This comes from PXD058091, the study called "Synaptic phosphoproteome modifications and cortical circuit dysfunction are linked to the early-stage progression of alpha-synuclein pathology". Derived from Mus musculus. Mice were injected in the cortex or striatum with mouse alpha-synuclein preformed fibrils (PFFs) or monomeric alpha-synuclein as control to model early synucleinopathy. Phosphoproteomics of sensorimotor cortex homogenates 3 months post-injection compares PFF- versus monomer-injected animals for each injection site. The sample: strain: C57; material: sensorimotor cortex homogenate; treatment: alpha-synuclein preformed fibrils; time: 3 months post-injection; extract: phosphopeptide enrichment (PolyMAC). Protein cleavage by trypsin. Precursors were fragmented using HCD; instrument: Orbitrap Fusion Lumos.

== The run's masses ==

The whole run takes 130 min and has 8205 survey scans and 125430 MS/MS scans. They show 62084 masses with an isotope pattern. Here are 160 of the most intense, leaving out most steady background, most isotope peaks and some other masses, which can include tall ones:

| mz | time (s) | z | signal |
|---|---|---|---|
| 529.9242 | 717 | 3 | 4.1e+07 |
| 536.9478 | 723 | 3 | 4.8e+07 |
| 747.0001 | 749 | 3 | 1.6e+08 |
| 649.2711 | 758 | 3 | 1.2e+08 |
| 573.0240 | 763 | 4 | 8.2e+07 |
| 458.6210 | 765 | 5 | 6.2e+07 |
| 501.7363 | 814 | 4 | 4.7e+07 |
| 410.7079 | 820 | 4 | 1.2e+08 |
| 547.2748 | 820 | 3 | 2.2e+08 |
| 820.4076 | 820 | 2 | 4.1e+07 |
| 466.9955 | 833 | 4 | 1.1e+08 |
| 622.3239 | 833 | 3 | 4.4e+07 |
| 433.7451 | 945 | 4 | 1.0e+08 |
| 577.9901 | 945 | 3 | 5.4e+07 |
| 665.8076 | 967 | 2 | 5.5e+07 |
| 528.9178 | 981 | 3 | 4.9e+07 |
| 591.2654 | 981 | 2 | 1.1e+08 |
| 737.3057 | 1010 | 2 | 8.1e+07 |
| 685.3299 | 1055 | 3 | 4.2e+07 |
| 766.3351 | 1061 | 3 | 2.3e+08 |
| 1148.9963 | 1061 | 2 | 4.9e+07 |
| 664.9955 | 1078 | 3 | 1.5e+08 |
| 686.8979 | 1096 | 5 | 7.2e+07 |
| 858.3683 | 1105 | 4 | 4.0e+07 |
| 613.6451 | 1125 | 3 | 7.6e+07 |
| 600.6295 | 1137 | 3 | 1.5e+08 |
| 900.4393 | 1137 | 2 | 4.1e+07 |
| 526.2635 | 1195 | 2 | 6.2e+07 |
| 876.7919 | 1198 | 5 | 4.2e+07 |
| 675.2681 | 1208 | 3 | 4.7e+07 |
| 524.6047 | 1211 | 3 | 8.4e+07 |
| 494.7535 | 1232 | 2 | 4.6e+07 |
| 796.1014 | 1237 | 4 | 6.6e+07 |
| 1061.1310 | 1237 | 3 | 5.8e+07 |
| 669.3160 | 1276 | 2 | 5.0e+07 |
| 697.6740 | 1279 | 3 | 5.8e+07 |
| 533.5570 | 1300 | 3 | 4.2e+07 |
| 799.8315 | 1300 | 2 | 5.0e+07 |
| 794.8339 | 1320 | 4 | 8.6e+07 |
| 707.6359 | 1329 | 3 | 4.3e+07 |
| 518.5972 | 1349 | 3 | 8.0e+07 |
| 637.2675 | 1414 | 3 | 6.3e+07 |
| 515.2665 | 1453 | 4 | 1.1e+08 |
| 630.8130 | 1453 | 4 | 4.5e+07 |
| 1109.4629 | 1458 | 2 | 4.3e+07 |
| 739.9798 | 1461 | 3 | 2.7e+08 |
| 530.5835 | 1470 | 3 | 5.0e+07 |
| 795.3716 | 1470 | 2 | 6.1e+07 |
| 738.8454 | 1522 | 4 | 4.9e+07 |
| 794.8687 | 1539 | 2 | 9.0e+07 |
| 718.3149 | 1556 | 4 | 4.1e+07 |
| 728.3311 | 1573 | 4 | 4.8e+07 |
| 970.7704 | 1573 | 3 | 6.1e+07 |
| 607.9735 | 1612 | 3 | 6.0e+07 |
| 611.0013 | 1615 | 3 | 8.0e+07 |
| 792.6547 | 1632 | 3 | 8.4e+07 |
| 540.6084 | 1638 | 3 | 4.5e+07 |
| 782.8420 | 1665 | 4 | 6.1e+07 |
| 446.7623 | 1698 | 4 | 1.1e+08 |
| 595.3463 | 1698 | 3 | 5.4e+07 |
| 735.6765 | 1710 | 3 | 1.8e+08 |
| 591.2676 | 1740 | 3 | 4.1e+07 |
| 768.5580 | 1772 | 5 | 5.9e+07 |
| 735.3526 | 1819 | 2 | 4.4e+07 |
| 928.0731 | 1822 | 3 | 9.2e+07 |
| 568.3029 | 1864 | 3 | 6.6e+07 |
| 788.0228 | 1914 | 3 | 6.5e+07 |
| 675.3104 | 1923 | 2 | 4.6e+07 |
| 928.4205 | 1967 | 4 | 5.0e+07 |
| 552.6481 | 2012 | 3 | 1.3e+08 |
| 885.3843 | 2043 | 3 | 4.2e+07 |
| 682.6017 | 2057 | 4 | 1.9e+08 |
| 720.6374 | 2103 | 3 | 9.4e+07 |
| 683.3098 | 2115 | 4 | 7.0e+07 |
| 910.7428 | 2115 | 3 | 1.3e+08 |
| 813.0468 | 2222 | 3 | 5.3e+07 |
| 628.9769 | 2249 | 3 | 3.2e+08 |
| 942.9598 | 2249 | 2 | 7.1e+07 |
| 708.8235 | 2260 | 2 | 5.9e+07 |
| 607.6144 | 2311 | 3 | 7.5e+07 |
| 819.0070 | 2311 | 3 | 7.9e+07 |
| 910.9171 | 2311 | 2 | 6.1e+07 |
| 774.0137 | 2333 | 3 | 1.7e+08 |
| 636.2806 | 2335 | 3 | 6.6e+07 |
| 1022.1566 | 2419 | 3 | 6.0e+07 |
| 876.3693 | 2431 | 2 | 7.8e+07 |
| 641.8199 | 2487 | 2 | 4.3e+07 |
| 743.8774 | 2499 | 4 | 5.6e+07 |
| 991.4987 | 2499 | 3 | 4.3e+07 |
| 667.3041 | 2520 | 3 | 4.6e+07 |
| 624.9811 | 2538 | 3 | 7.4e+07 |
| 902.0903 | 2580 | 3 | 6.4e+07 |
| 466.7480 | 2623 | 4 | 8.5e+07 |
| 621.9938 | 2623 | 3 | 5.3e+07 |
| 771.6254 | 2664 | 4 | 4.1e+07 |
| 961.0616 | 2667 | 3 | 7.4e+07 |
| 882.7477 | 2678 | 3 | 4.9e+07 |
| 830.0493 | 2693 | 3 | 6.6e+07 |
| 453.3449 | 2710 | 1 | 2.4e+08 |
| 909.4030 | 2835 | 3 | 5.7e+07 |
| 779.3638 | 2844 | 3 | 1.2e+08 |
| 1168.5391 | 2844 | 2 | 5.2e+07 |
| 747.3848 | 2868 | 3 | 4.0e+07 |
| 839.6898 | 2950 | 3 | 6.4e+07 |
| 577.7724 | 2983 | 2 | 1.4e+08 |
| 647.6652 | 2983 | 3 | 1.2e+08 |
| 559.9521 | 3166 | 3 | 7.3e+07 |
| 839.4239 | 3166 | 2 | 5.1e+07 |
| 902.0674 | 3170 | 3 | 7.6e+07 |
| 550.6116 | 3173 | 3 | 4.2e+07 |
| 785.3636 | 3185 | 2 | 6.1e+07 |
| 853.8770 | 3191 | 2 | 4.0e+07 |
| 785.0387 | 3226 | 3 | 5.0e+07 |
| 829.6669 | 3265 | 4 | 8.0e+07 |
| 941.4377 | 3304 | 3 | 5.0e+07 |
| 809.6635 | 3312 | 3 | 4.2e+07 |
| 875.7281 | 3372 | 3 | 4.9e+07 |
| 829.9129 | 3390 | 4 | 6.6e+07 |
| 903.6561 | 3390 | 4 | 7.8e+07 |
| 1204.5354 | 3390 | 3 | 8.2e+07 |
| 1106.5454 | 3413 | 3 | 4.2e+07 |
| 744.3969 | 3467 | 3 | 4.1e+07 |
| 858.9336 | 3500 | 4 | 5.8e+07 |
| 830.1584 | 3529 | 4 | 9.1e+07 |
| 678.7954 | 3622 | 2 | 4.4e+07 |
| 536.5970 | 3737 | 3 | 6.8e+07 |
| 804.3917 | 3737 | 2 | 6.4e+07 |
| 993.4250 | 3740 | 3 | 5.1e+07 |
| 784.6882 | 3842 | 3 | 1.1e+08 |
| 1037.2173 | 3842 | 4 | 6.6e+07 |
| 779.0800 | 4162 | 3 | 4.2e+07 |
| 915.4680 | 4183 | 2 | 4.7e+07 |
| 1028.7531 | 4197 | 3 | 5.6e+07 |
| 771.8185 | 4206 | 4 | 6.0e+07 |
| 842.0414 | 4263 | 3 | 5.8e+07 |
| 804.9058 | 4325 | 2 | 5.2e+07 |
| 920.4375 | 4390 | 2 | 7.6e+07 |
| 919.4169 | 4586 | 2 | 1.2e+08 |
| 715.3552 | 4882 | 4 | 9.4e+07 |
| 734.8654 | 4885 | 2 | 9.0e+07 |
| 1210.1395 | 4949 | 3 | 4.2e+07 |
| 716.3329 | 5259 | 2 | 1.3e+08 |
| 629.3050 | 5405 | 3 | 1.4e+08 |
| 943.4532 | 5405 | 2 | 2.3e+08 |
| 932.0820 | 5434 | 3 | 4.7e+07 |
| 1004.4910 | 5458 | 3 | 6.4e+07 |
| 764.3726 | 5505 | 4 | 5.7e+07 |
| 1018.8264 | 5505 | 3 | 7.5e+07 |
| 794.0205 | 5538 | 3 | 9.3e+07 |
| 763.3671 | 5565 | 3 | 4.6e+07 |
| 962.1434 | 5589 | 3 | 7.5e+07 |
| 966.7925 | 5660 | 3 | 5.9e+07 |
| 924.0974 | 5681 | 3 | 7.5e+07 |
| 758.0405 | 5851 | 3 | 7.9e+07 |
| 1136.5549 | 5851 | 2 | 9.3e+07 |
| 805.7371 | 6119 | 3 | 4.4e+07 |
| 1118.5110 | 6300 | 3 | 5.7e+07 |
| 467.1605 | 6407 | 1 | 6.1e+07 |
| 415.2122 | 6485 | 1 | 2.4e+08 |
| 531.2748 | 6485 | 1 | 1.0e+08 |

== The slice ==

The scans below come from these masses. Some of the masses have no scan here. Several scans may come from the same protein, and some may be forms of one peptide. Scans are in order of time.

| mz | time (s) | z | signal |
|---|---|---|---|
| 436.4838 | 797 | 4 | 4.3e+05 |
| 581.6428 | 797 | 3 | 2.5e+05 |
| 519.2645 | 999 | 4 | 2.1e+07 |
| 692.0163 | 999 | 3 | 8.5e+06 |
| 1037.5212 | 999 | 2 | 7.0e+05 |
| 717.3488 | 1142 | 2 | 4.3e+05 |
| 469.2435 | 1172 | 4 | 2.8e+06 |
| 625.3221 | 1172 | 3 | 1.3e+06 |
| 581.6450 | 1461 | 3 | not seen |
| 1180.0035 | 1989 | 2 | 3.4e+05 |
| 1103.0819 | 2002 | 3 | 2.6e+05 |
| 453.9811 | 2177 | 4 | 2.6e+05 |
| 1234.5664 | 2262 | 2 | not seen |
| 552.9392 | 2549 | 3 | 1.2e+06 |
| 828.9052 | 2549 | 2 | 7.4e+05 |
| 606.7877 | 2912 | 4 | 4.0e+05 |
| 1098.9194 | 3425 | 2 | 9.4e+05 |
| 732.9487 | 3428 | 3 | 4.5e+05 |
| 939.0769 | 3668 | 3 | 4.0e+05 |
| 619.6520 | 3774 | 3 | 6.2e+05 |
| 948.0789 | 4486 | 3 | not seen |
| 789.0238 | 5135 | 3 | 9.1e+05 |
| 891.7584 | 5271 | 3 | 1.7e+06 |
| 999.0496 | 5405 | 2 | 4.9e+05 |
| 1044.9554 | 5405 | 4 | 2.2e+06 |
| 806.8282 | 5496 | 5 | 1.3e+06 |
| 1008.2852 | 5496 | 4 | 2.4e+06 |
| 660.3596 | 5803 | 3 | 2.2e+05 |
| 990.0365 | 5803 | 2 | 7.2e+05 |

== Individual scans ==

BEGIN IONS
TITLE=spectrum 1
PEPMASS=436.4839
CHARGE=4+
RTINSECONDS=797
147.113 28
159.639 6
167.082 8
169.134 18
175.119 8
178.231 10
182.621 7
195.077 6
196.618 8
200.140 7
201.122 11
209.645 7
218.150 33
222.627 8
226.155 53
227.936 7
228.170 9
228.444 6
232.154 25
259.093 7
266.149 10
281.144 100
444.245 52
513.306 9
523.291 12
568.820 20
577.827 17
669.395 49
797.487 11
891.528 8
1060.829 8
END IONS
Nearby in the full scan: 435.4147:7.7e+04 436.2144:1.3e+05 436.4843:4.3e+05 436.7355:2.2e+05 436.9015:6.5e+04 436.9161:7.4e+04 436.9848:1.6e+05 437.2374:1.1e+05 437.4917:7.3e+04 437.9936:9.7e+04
Potential peptides:
* PKS[Phospho]PVEEVKPKPEAK (99%)
Labelled peaks:
147.113 → y_1
196.618 → b_4-H3PO4++
200.140 → y_2-H2O
201.122 → y_2-NH3
218.150 → y_2
222.627 → y_4++
226.155 → b_2
228.170 → int. VK
259.093 → int. EE
444.245 → y_4
513.306 → y_9++
523.291 → int. PKPEA
568.820 → y_10-H2O++
577.827 → y_10++
669.395 → y_6
797.487 → y_7

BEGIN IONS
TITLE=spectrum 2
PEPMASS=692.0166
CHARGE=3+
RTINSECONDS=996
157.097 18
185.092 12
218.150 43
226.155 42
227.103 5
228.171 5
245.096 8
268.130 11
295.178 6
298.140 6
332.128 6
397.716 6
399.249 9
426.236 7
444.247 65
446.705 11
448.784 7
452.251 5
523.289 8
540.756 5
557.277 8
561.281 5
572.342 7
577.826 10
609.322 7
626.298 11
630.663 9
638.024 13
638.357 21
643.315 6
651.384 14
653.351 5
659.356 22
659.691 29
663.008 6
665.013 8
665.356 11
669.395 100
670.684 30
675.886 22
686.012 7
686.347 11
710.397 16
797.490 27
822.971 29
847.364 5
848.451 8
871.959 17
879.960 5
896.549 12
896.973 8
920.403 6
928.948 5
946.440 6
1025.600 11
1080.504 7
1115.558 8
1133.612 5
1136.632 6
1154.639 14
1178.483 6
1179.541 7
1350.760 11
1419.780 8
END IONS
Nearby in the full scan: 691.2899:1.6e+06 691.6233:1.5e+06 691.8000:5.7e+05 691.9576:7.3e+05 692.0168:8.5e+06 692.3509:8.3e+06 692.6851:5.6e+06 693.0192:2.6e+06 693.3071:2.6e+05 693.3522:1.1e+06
Against scan 1, this peptide measures about 331.12 Da heavier. Shared peaks include scan 1's y_2, y_4, y_6, y_7 and y_10++. Moved by the same mass: scan 1's b_2 to 557.277 (b_5 here).
Potential peptides:
* SPM[Oxidation]PKS[Phospho]PVEEVKPKPEAK (99%)
Labelled peaks:
157.097 → a_2
185.092 → b_2
218.150 → y_2
226.155 → int. PK
227.103 → int. PE
228.171 → int. VK
245.096 → int. PM[Oxidation]
268.130 → b_3-CH4SO
298.140 → int. PEA
332.128 → b_3
399.249 → y_7++
426.236 → y_4-H2O
444.247 → y_4
448.784 → y_8++
452.251 → int. PKPE
523.289 → int. PKPEA
540.756 → b_10-H3PO4++
557.277 → b_5
572.342 → y_5
577.826 → y_10++
626.298 → b_6-H3PO4
651.384 → y_6-H2O
659.356 → parent-H3PO4+++
659.691 → parent-H3PO4+++ isotope
663.008 → y_17+++
669.395 → y_6
670.684 → parent-CH4SO+++
675.886 → y_12++
686.012 → parent-H2O+++
686.347 → parent-NH3+++
710.397 → y_13-H3PO4++
797.490 → y_7
822.971 → y_15-H3PO4++
871.959 → y_15++
879.960 → b_16-H3PO4++
920.403 → b_8
928.948 → b_16++
1025.600 → y_9
1080.504 → b_10-H3PO4
1136.632 → y_10-H2O
1154.639 → y_10
1178.483 → b_10
1350.760 → y_12
1419.780 → y_13-H3PO4

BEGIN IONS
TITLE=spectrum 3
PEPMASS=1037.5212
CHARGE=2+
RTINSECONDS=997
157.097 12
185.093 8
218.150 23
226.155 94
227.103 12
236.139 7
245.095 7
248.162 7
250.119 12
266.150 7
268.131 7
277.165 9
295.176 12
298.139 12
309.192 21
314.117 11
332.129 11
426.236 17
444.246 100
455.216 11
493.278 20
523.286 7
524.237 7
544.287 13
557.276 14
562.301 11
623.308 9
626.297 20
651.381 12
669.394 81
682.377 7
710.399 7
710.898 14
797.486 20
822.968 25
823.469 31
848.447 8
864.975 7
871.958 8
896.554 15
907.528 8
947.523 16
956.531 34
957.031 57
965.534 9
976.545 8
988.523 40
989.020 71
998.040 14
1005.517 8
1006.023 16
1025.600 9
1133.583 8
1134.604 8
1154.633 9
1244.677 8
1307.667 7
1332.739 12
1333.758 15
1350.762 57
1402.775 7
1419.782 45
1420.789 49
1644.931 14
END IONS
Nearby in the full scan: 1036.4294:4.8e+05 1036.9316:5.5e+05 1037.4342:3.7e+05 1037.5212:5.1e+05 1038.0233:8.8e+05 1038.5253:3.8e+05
Same neutral mass as scan 2, in a different charge state and at about the same time. The peaks in common include scan 2's y_2, y_4, y_6, y_7, y_9, y_10, y_12 and y_15++.
Potential peptides:
* SPM[Oxidation]PKS[Phospho]PVEEVKPKPEAK (99%)
Labelled peaks:
157.097 → a_2
185.093 → b_2
218.150 → y_2
226.155 → int. PK
227.103 → int. PE
245.095 → int. PM[Oxidation]
268.131 → b_3-CH4SO
298.139 → int. PEA
314.117 → b_3-H2O
332.129 → b_3
426.236 → y_4-H2O
444.246 → y_4
455.216 → int. PVEE
493.278 → b_5-CH4SO
523.286 → int. PKPEA
557.276 → b_5
626.297 → b_6-H3PO4
651.381 → y_6-H2O
669.394 → y_6
682.377 → int. PVEEVK
710.399 → y_13-H3PO4++
797.486 → y_7
822.968 → y_15-H3PO4++
823.469 → y_15-H3PO4++ isotope
871.958 → y_15++
896.554 → y_8
988.523 → parent-H3PO4++
989.020 → parent-H3PO4++ isotope
1005.517 → parent-CH4SO++
1006.023 → parent-CH4SO++ isotope
1025.600 → y_9
1154.633 → y_10
1307.667 → b_12-H3PO4
1350.762 → y_12
1419.782 → y_13-H3PO4
1420.789 → y_13-H3PO4 isotope
1644.931 → y_15-H3PO4

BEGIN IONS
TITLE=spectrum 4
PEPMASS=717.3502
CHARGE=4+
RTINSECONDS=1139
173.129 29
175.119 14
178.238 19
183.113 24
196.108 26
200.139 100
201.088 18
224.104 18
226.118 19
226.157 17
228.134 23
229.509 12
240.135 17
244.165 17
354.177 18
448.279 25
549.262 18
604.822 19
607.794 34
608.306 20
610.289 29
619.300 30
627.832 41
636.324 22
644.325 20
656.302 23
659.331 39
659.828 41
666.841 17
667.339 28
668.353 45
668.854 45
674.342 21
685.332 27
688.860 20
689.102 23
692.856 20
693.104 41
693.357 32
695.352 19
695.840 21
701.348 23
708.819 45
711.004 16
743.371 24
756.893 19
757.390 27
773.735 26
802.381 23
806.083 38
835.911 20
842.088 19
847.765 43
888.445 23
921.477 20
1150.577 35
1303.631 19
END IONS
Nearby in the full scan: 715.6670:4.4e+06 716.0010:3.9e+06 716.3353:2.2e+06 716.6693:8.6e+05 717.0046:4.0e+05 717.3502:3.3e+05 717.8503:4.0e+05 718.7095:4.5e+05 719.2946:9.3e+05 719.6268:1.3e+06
Potential peptides:
* NLGS[Phospho]PPKSPTHASPQHTQTEKDSTLK (65%)
* NLGSPPKS[Phospho]PTHASPQHTQTEKDSTLK (15%)
* anything else (20%)
The site of the modification is ambiguous.
Labelled peaks for the first candidate:
200.139 → a_2
228.134 → b_2
354.177 → b_4-H3PO4
448.279 → y_4
644.325 → y_11++
692.856 → parent-H3PO4++++
693.104 → parent-H3PO4++++ isotope
693.357 → parent-H3PO4++++ 2nd isotope
756.893 → y_13++
757.390 → y_13++ isotope
835.911 → y_15++
921.477 → y_8
1150.577 → y_10

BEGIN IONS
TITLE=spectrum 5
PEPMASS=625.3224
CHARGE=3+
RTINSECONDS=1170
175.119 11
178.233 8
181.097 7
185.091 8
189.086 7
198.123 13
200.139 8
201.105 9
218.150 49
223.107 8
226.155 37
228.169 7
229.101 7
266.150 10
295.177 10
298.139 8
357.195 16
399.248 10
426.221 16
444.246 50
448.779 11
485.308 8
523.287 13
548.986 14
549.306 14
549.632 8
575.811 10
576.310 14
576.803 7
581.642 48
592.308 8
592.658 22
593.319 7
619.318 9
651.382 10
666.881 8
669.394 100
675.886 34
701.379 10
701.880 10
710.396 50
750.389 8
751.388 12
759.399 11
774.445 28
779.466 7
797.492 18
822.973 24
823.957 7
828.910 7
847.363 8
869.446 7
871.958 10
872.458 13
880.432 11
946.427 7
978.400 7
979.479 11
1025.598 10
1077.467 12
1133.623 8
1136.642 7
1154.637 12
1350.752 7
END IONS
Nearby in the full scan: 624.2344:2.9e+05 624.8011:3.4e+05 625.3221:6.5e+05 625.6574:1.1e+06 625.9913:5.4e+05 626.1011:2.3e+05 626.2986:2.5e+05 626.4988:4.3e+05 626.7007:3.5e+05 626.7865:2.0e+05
Compared with scan 1, the neutral mass is about 131.04 Da heavier. Shared peaks include scan 1's y_2, y_4, y_6 and y_7. Moved by the same mass: that scan's b_2 to 357.195 (b_3 here).
Potential peptides:
* MPKS[Phospho]PVEEVKPKPEAK (99%)
Labelled peaks:
200.139 → y_2-H2O
201.105 → a_2
218.150 → y_2
226.155 → int. PK
228.169 → int. VK
229.101 → b_2
298.139 → int. PEA
357.195 → b_3
399.248 → y_7++
426.221 → b_4-H3PO4
444.246 → y_4
448.779 → y_8++
523.287 → int. PKPEA
581.642 → y_15+++
592.658 → parent-H3PO4+++
619.318 → parent-H2O+++
651.382 → y_6-H2O
669.394 → y_6
675.886 → y_12++
710.396 → y_13-H3PO4++
751.388 → b_7-H3PO4
774.445 → y_14-H3PO4++
797.492 → y_7
822.973 → y_15-H3PO4++
828.910 → b_14++
871.958 → y_15++
872.458 → y_15++ isotope
880.432 → b_8-H3PO4
978.400 → b_8
1025.598 → y_9
1077.467 → b_9
1136.642 → y_10-H2O
1154.637 → y_10
1350.752 → y_12

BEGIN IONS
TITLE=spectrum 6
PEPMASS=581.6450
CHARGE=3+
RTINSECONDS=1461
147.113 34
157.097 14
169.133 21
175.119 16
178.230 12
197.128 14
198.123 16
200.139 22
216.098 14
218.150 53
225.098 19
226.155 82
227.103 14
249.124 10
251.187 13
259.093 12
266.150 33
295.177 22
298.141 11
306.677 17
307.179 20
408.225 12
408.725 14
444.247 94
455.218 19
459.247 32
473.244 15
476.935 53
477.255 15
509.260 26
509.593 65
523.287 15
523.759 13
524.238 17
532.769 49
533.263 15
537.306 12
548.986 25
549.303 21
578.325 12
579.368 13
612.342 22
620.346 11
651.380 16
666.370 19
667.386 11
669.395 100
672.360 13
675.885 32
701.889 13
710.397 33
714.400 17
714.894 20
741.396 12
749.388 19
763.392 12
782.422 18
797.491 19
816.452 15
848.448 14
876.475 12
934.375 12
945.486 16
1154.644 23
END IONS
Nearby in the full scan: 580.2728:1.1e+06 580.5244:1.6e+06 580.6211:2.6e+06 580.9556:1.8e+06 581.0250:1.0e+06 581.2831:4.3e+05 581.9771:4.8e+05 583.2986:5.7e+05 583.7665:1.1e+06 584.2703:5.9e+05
The same neutral mass as scan 1, in a different charge state, but 11 min later. Shared peaks include scan 1's b_2, y_1, y_2, y_4, y_6 and y_7.
Potential peptides:
* PKS[Phospho]PVEEVKPKPEAK (99%)
Labelled peaks:
147.113 → y_1
169.133 → int. PV-CO
197.128 → int. PV
200.139 → y_2-H2O
218.150 → y_2
226.155 → b_2
227.103 → int. PE
259.093 → int. EE
295.177 → b_3-H3PO4
298.141 → int. PEA
444.247 → y_4
455.218 → int. PVEE
523.287 → int. PKPEA
537.306 → b_10-H3PO4++
548.986 → parent-H3PO4+++
620.346 → b_6-H3PO4
651.380 → y_6-H2O
669.395 → y_6
675.885 → y_12++
710.397 → y_13-H3PO4++
714.400 → b_13-H3PO4++
749.388 → b_7-H3PO4
763.392 → b_13++
797.491 → y_7
848.448 → b_8-H3PO4
1154.644 → y_10

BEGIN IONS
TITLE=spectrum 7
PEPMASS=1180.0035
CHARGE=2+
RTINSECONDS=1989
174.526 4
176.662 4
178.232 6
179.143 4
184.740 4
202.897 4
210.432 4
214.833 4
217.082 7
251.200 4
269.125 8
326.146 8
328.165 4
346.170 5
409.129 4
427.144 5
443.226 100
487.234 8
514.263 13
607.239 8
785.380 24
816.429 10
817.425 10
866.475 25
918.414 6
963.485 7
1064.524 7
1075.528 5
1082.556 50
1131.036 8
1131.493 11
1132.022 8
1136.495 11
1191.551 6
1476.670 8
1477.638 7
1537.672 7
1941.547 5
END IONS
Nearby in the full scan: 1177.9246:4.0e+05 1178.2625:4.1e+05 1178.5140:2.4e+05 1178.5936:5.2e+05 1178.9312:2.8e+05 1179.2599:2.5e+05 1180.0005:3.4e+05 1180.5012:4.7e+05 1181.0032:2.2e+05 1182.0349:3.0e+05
Potential peptides:
* SESPTC[Carbamidomethyl]KSC[Carbamidomethyl]KS[Phospho]ELPSSAPGGGGV (35%)
* SES[Phospho]PTC[Carbamidomethyl]KSC[Carbamidomethyl]KSELPSSAPGGGGV (30%)
* SESPTC[Carbamidomethyl]KS[Phospho]C[Carbamidomethyl]KSELPSSAPGGGGV (15%)
* anything else (20%)
The site of the modification is ambiguous.
Labelled peaks for the first candidate:
217.082 → b_2
269.125 → int. PGGG
326.146 → int. PGGGG
346.170 → y_5
443.226 → y_6
487.234 → int. PTC[Carbamidomethyl]K
514.263 → y_7
785.380 → y_10
1136.495 → y_22++

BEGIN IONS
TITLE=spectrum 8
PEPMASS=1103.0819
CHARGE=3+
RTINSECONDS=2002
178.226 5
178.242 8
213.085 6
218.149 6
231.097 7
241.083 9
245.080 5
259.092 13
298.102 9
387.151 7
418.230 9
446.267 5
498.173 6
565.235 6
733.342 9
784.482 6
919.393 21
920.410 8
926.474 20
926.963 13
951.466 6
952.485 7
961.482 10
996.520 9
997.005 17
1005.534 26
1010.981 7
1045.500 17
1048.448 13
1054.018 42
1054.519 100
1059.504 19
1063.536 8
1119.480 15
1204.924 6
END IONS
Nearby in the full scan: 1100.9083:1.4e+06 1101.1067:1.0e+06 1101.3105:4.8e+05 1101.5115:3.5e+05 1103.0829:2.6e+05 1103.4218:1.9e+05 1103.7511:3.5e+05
Potential peptides:
* EGSS[Phospho]EKDEGEQEEEEGETEAEGEGEEAEAK (25%)
* EGS[Phospho]SEKDEGEQEEEEGETEAEGEGEEAEAK (25%)
* EGSSEKDEGEQEEEEGET[Phospho]EAEGEGEEAEAK (5%)
* anything else (45%)
The site of the modification is ambiguous.
Labelled peaks for the first candidate:
218.149 → y_2
418.230 → y_4
733.342 → y_7
919.393 → y_9
1048.448 → y_10
1119.480 → y_11

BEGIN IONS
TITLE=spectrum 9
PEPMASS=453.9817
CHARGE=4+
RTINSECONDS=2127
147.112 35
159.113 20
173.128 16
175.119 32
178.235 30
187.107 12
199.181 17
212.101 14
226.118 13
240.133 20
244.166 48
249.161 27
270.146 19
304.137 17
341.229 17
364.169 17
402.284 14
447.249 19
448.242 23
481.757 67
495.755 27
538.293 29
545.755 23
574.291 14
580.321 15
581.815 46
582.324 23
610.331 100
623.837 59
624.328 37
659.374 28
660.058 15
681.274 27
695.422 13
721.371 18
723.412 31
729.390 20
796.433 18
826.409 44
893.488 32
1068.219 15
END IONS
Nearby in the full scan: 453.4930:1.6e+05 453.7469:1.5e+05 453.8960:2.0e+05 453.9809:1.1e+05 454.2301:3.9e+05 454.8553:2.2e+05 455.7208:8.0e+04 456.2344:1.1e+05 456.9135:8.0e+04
Potential peptides:
* ALRPGDLPPS[Phospho]PDDVKR (90%)
Labelled peaks:
175.119 → y_1
341.229 → b_3
364.169 → y_9+++
402.284 → y_3
448.242 → y_8-H3PO4++
545.755 → y_9++
610.331 → b_6
695.422 → a_7
723.412 → b_7
729.390 → y_6

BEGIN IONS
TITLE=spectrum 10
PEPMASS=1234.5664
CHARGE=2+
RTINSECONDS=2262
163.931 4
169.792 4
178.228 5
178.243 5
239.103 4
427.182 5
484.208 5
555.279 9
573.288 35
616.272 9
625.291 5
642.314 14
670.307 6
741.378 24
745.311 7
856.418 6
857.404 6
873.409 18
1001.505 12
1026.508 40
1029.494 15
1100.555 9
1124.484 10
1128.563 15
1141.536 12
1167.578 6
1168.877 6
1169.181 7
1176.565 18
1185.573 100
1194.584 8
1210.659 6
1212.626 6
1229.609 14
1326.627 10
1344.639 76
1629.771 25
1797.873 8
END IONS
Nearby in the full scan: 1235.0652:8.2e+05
Potential peptides:
* GSGREEEKGVVTN[Deamidated]GLDVS[Phospho]PAEEK (90%)
Labelled peaks:
427.182 → int. PAEE
555.279 → y_5-H2O
573.288 → y_5
616.272 → b_6
642.314 → y_6-H3PO4
741.378 → y_7-H3PO4
745.311 → b_7
873.409 → b_8
1001.505 → a_10
1026.508 → y_10-H3PO4
1029.494 → b_10
1124.484 → y_10
1128.563 → b_11
1141.536 → y_11-H3PO4
1185.573 → parent-H3PO4++
1229.609 → b_12
1326.627 → b_13-H2O
1344.639 → b_13
1629.771 → b_16
1797.873 → b_18-H3PO4

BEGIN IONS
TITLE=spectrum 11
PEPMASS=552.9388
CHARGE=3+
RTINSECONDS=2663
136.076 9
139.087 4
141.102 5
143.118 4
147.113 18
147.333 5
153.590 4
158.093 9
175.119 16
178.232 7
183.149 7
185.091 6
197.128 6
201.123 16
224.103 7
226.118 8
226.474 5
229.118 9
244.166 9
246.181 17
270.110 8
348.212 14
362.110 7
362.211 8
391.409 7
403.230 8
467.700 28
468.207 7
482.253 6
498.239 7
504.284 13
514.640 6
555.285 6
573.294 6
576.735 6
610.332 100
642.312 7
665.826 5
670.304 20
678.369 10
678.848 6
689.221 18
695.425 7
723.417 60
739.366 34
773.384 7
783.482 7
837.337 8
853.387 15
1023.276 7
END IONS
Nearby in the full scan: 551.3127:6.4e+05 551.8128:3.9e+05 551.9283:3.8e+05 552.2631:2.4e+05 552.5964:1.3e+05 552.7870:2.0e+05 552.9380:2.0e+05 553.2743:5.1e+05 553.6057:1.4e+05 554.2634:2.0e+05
Against scan 9, this peptide measures about 156.10 Da lighter. The peaks in common include that scan's b_6 and b_7. Shifted by that mass, divided by the ion's charge: that scan's y_3 to 246.181 (y_2 here), y_6 to 573.294 (y_5 here), y_9++ to 467.700 (y_8++ here).
Potential peptides:
* ALRPGDLPPS[Phospho]PDDVK (99%)
Labelled peaks:
147.113 → y_1
201.123 → int. DL-CO
229.118 → int. DL
246.181 → y_2
270.110 → int. PGD
362.110 → int. PPS[Phospho]
362.211 → b_7++
467.700 → y_8++
573.294 → y_5
610.332 → b_6
642.312 → y_6-H3PO4
689.221 → int. PPS[Phospho]PDD
695.425 → a_7
723.417 → b_7
739.366 → y_7-H3PO4
837.337 → y_7

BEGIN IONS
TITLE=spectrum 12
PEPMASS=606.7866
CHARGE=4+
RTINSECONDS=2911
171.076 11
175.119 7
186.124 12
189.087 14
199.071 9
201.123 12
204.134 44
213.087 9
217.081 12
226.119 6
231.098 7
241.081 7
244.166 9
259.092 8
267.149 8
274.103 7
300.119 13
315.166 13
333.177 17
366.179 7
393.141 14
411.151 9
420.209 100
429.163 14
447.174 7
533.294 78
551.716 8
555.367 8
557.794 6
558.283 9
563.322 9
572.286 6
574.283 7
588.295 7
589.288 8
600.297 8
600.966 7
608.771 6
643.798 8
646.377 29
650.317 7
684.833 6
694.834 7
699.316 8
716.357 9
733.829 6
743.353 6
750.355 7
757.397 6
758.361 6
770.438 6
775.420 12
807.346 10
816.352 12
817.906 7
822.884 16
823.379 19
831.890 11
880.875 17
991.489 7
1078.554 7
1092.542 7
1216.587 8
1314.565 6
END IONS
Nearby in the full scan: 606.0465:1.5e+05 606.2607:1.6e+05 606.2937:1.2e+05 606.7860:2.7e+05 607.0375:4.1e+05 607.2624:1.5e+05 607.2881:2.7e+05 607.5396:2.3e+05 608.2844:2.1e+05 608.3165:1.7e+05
Potential peptides:
* ESTESS[Phospho]PGKHLVTSEELISEGK (75%)
* ESTES[Phospho]SPGKHLVTSEELISEGK (10%)
* anything else (15%)
The site of the modification is ambiguous.
Labelled peaks for the first candidate:
186.124 → y_2-H2O
189.087 → a_2
199.071 → b_2-H2O
201.123 → int. VT
204.134 → y_2
213.087 → int. TE-H2O
217.081 → b_2
231.098 → int. TE
241.081 → int. EE-H2O
259.092 → int. EE
267.149 → y_5++
274.103 → int. SEG
300.119 → b_3-H2O
315.166 → y_3-H2O
333.177 → y_3
420.209 → y_4
429.163 → b_4-H2O
447.174 → b_4
533.294 → y_5
551.716 → b_10-H2O++
646.377 → y_6
775.420 → y_7
816.352 → b_15-H2O++
880.875 → b_16-H2O++
991.489 → y_9
1092.542 → y_10
1314.565 → b_12-H2O

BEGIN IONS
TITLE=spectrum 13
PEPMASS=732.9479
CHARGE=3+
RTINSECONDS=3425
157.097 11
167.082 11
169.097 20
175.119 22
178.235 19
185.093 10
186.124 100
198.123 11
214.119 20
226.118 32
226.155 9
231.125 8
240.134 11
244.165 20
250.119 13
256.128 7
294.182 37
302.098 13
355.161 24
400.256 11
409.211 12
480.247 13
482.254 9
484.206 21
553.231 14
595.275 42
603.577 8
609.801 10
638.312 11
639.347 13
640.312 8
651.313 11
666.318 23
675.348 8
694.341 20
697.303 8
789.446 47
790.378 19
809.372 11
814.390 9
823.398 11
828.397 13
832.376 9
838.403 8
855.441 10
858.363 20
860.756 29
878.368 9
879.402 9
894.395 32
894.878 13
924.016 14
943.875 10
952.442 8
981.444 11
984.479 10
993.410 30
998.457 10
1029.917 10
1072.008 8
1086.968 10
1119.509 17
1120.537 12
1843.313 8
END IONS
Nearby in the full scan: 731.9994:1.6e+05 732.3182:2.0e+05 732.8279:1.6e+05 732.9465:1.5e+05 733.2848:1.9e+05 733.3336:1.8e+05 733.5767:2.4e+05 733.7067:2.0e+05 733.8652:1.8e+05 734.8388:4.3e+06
Potential peptides:
* NVPQEES[Phospho]LEDS[Phospho]DVDADFK (99%)
Labelled peaks:
186.124 → a_2
214.119 → b_2
294.182 → y_2
302.098 → int. DAD
355.161 → int. PQE
409.211 → y_3
480.247 → y_4
484.206 → int. PQEE
595.275 → y_5
694.341 → y_6
809.372 → y_7
993.410 → y_9-H3PO4

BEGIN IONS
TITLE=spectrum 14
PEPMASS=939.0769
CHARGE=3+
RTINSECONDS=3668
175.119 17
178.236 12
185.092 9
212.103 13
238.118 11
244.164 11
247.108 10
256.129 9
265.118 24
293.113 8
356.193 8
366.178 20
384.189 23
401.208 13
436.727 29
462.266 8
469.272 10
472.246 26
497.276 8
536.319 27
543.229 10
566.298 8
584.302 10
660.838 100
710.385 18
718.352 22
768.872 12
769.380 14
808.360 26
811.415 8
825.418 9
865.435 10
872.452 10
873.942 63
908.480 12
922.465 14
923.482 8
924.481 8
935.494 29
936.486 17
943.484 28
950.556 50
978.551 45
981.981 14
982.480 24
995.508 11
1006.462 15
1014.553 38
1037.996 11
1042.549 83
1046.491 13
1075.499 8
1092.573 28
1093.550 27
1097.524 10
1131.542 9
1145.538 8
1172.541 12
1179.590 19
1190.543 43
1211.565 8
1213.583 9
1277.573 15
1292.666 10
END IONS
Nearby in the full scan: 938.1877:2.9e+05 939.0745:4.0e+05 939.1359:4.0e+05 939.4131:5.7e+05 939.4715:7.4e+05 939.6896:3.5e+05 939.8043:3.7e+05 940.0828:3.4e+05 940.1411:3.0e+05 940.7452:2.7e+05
Potential peptides:
* EYYSTESEPLT[Phospho]N[Deamidated]GGQRPSSDTFLR (80%)
* anything else (20%)
Labelled peaks:
175.119 → y_1
265.118 → a_2
293.113 → b_2
536.319 → y_4
660.838 → y_12++
718.352 → y_13++
825.418 → y_7
922.465 → y_8
1131.542 → y_21-H3PO4++

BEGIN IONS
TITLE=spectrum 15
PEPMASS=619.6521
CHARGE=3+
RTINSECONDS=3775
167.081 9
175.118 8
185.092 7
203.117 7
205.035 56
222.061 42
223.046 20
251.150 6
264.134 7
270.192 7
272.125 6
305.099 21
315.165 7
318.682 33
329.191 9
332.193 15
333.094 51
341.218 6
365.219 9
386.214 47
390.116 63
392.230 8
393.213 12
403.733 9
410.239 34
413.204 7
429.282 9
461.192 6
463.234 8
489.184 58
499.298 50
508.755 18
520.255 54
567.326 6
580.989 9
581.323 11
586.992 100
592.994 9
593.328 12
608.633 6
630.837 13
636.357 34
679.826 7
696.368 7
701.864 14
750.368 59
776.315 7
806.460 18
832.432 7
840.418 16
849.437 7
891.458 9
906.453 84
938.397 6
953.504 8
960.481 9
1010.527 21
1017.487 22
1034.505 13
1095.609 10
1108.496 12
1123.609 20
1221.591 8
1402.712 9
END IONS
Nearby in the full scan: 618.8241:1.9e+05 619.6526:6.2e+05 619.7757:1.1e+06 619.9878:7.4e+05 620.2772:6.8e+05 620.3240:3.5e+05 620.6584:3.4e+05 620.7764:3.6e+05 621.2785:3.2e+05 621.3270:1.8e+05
Potential peptides:
* RLS[Phospho]VEESGLGLHLGPGR (85%)
* RLSVEES[Phospho]GLGLHLGPGR (10%)
The site of the modification is ambiguous.
Labelled peaks for the first candidate:
175.118 → y_1
270.192 → b_2
315.165 → int. SGLG
318.682 → y_6++
329.191 → y_3
341.218 → int. GLGL
386.214 → y_4
403.733 → y_8++
461.192 → b_8-NH3++
499.298 → y_5
567.326 → b_5-H3PO4
586.992 → parent-H3PO4+++
630.837 → b_12-H3PO4++
636.357 → y_6
679.826 → b_12++
696.368 → b_6-H3PO4
806.460 → y_8
840.418 → b_8-H3PO4
938.397 → b_8
953.504 → b_9-H3PO4
1010.527 → b_10-H3PO4
1108.496 → b_10
1123.609 → b_11-H3PO4
1221.591 → b_11
Further peaks fit a co-eluting peptide: VGDAIPSVEVFEGEPGKK, 3+, precursor 619.99. Ions: b_3 272.125, y_4 429.282, y_8 891.458, y_13 1402.712

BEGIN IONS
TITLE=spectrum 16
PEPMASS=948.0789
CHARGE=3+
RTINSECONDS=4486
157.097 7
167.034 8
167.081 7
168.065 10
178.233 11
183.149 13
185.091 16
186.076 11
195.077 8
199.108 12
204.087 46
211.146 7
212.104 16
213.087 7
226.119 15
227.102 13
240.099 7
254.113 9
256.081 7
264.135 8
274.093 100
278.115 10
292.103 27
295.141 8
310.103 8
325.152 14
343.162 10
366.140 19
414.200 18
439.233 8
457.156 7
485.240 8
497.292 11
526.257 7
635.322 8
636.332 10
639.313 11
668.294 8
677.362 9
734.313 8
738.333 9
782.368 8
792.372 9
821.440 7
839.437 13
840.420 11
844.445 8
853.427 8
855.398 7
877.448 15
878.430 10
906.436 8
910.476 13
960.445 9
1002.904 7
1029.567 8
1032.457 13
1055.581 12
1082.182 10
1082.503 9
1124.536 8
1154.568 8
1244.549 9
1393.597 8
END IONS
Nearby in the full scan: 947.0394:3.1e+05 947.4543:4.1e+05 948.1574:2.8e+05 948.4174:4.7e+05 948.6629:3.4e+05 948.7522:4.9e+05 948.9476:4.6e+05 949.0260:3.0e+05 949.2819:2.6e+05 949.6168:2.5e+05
Potential peptides: unassigned

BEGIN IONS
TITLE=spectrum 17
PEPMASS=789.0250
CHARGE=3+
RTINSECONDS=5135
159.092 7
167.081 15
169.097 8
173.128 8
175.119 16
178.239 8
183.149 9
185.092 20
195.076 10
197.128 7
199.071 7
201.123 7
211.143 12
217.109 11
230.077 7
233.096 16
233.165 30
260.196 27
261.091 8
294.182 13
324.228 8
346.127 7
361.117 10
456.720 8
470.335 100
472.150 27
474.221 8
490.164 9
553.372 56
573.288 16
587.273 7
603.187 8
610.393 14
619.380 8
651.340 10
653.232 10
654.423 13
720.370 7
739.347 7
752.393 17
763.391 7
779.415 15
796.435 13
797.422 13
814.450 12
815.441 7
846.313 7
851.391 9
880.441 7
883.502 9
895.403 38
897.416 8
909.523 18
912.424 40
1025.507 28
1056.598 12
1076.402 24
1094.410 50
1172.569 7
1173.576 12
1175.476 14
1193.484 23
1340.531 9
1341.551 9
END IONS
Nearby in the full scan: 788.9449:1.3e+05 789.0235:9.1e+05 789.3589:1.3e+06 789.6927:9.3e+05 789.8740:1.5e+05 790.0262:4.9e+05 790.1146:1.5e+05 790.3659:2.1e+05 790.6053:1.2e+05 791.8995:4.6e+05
Potential peptides:
* EMNDMKDTEVFIC[Carbamidomethyl]TT[Phospho]PLLK (98%)
Labelled peaks:
183.149 → int. PL-CO
211.143 → int. PL
230.077 → int. ND
233.096 → a_2
260.196 → y_2
261.091 → b_2
324.228 → int. PLL
361.117 → int. MND
456.720 → y_7++
470.335 → y_4
472.150 → b_4-H2O
474.221 → int. KDTE
490.164 → b_4
553.372 → y_5-H3PO4
603.187 → b_5-H2O
651.340 → y_5
654.423 → y_6-H3PO4
752.393 → y_6
814.450 → y_7-H3PO4
846.313 → b_7-H2O
895.403 → y_7-NH3
912.424 → y_7
1025.507 → y_8
1076.402 → b_9-H2O
1094.410 → b_9
1172.569 → y_9
1175.476 → b_10-H2O
1193.484 → b_10
1340.531 → b_11

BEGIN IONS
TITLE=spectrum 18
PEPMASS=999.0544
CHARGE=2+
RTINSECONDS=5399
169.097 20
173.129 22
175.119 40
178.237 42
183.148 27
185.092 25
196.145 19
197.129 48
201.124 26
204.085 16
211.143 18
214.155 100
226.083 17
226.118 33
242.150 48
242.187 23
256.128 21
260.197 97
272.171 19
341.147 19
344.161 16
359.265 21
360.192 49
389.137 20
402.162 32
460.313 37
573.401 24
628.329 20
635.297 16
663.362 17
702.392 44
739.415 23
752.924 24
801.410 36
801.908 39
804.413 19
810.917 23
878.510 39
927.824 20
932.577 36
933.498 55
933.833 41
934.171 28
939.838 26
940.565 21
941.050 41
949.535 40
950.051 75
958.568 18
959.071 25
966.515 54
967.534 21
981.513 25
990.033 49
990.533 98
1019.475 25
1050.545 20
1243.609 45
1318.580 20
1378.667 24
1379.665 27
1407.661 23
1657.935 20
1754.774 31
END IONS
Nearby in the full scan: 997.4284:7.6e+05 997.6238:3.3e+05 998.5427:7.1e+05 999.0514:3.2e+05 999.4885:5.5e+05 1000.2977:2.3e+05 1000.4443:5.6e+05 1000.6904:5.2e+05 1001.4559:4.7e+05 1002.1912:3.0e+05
Potential peptides:
* QILSADLRS[Phospho]PVYLTVLK at M+1 (70%)
* QILS[Phospho]ADLRSPVYLTVLK at M+1 (10%)
* anything else (20%)
The site of the modification is ambiguous.
Labelled peaks for the first candidate:
214.155 → a_2
242.150 → b_2
242.187 → y_2-H2O
260.197 → y_2
359.265 → y_3
360.192 → int. PVY
460.313 → y_4
573.401 → y_5
628.329 → b_6
663.362 → b_12-H3PO4++
932.577 → y_8
990.033 → parent-NH3++
990.533 → parent-NH3++ isotope
1243.609 → b_11-NH3

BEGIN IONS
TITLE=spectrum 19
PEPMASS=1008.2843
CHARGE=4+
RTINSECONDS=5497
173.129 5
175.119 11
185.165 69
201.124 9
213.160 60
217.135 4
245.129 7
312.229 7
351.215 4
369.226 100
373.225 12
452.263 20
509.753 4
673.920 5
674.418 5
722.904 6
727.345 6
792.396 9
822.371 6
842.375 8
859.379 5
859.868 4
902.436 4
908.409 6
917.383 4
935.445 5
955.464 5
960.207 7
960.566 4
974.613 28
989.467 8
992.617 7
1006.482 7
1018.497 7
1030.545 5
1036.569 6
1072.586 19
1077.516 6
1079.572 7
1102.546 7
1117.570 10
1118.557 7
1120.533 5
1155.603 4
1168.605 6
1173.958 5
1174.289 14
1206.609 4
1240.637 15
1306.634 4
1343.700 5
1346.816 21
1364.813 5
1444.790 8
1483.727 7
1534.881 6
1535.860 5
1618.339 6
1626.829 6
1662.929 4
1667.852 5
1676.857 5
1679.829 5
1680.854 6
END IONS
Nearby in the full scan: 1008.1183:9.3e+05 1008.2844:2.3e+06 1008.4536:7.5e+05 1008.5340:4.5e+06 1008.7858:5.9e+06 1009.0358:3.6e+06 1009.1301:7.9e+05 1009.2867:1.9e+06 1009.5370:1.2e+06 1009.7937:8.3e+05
Potential peptides:
* IVVTGNNEDISFSRPADLDLIQSTPFKPLALKT[Phospho]PPR (90%)
Labelled peaks:
173.129 → int. VT-CO
175.119 → y_1
185.165 → a_2
201.124 → int. VT
213.160 → b_2
217.135 → int. PF-CO
245.129 → int. PF
312.229 → b_3
351.215 → y_3-H2O
369.226 → y_3
373.225 → int. PFK
452.263 → y_4-H3PO4
673.920 → y_12-H3PO4++
674.418 → y_12-H3PO4++ isotope
722.904 → y_12++
974.613 → y_9-H3PO4
1072.586 → y_9
1206.609 → y_32+++
1346.816 → y_12-H3PO4
1444.790 → y_12
1534.881 → y_14-H3PO4

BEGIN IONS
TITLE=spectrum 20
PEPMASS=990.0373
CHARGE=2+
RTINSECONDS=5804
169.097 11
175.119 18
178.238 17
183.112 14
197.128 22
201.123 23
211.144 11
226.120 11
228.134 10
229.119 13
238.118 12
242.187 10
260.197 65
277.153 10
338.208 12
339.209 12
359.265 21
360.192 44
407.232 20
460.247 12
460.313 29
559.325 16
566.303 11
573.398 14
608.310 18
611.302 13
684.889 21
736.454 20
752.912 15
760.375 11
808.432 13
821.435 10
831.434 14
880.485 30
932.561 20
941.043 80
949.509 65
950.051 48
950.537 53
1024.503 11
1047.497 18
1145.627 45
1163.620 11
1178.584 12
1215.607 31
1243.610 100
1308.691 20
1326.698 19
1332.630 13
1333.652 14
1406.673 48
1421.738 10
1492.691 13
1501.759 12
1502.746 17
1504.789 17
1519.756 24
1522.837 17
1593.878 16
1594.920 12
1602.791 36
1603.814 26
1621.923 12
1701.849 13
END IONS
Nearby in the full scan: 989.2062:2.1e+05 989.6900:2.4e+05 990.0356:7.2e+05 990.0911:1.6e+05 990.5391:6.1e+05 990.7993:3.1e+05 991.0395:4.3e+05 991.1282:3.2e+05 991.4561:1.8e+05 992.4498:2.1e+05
Potential peptides:
* [Gln->pyro-Glu]-QILSADLRS[Phospho]PVYLTVLK (99%)
Labelled peaks:
183.112 → int. LS-H2O
197.128 → a_2
201.123 → int. LS
229.119 → int. DL
242.187 → y_2-H2O
260.197 → y_2
277.153 → int. YL
338.208 → b_3
359.265 → y_3
360.192 → int. PVY
407.232 → b_4-H2O
460.313 → y_4
573.398 → y_5
611.302 → b_6
684.889 → y_11++
736.454 → y_6
760.375 → b_13++
821.435 → y_14++
880.485 → b_8
941.043 → parent-H3PO4++
949.509 → b_9-H3PO4
1047.497 → b_9
1145.627 → b_11-H3PO4
1215.607 → a_11
1243.610 → b_11
1308.691 → b_12-H3PO4
1406.673 → b_12
1501.759 → b_13-H2O
1502.746 → b_13-NH3
1519.756 → b_13
1522.837 → b_14-H3PO4
1602.791 → b_14-H2O
1701.849 → b_15-H2O

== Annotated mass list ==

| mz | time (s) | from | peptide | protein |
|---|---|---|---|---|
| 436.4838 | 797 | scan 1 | PKS[Phospho]PVEEVKPKPEAK | Nefm |
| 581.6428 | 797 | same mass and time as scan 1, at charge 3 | PKS[Phospho]PVEEVKPKPEAK | Nefm |
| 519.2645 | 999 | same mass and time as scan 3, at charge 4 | SPM[Oxidation]PKS[Phospho]PVEEVKPKPEAK | Nefm |
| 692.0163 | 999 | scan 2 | SPM[Oxidation]PKS[Phospho]PVEEVKPKPEAK | Nefm |
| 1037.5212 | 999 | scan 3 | SPM[Oxidation]PKS[Phospho]PVEEVKPKPEAK | Nefm |
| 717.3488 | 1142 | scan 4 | NLGS[Phospho]PPKSPTHASPQHTQTEKDSTLK (site uncertain) | Bltp3b |
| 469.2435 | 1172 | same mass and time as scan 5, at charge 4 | MPKS[Phospho]PVEEVKPKPEAK | Nefm |
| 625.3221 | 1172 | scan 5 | MPKS[Phospho]PVEEVKPKPEAK | Nefm |
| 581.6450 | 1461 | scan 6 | PKS[Phospho]PVEEVKPKPEAK | Nefm |
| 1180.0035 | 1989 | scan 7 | SESPTC[Carbamidomethyl]KSC[Carbamidomethyl]KS[Phospho]ELPSSAPGGGGV (only a guess) | Fxyd7, if the peptide is right |
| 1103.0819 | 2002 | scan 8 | EGSS[Phospho]EKDEGEQEEEEGETEAEGEGEEAEAK (only a guess) | Nefm, if the peptide is right |
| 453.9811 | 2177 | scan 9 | ALRPGDLPPS[Phospho]PDDVKR | Trim3 |
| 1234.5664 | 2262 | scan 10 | GSGREEEKGVVTN[Deamidated]GLDVS[Phospho]PAEEK | Nefm |
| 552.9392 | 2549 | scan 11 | ALRPGDLPPS[Phospho]PDDVK | Trim3 |
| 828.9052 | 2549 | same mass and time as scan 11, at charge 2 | ALRPGDLPPS[Phospho]PDDVK | Trim3 |
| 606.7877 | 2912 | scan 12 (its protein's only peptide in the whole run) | ESTESS[Phospho]PGKHLVTSEELISEGK (site uncertain) | Nudt5 (rests on one peptide) |
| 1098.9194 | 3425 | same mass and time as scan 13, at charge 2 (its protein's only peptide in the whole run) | NVPQEES[Phospho]LEDS[Phospho]DVDADFK | Kpna3 (rests on one peptide) |
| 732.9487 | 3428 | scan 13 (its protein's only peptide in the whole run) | NVPQEES[Phospho]LEDS[Phospho]DVDADFK | Kpna3 (rests on one peptide) |
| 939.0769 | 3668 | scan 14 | EYYSTESEPLT[Phospho]N[Deamidated]GGQRPSSDTFLR (uncertain) | Bltp3b, if the peptide is right |
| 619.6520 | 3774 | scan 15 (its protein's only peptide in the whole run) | RLS[Phospho]VEESGLGLHLGPGR (site uncertain) | Sowaha (rests on one peptide) |
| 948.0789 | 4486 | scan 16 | no label | - |
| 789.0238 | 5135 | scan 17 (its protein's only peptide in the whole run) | EMNDMKDTEVFIC[Carbamidomethyl]TT[Phospho]PLLK | Nt5c (rests on one peptide) |
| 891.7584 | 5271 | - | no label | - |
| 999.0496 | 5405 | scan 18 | QILSADLRS[Phospho]PVYLTVLK at M+1 (uncertain) | Npepps, if the peptide is right |
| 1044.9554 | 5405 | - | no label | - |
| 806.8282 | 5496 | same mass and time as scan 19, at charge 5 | IVVTGNNEDISFSRPADLDLIQSTPFKPLALKT[Phospho]PPR | Mff |
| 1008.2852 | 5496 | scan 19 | IVVTGNNEDISFSRPADLDLIQSTPFKPLALKT[Phospho]PPR | Mff |
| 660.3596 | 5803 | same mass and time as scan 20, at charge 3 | [Gln->pyro-Glu]-QILSADLRS[Phospho]PVYLTVLK | Npepps |
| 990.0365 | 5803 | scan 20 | [Gln->pyro-Glu]-QILSADLRS[Phospho]PVYLTVLK | Npepps |

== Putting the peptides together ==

- Scans 1, 2, 3, 5, 6 and 10: 4 peptides of Neurofilament medium polypeptide (Nefm, P08553). These scans cover residues 605-622 and 752-774 of its 848 residues. Scan 8 may belong here too.
- Scans 9 and 11: 2 peptides of Tripartite motif-containing protein 3 (Trim3, Q9R1R2). These scans cover residues 418-433 of its 744 residues.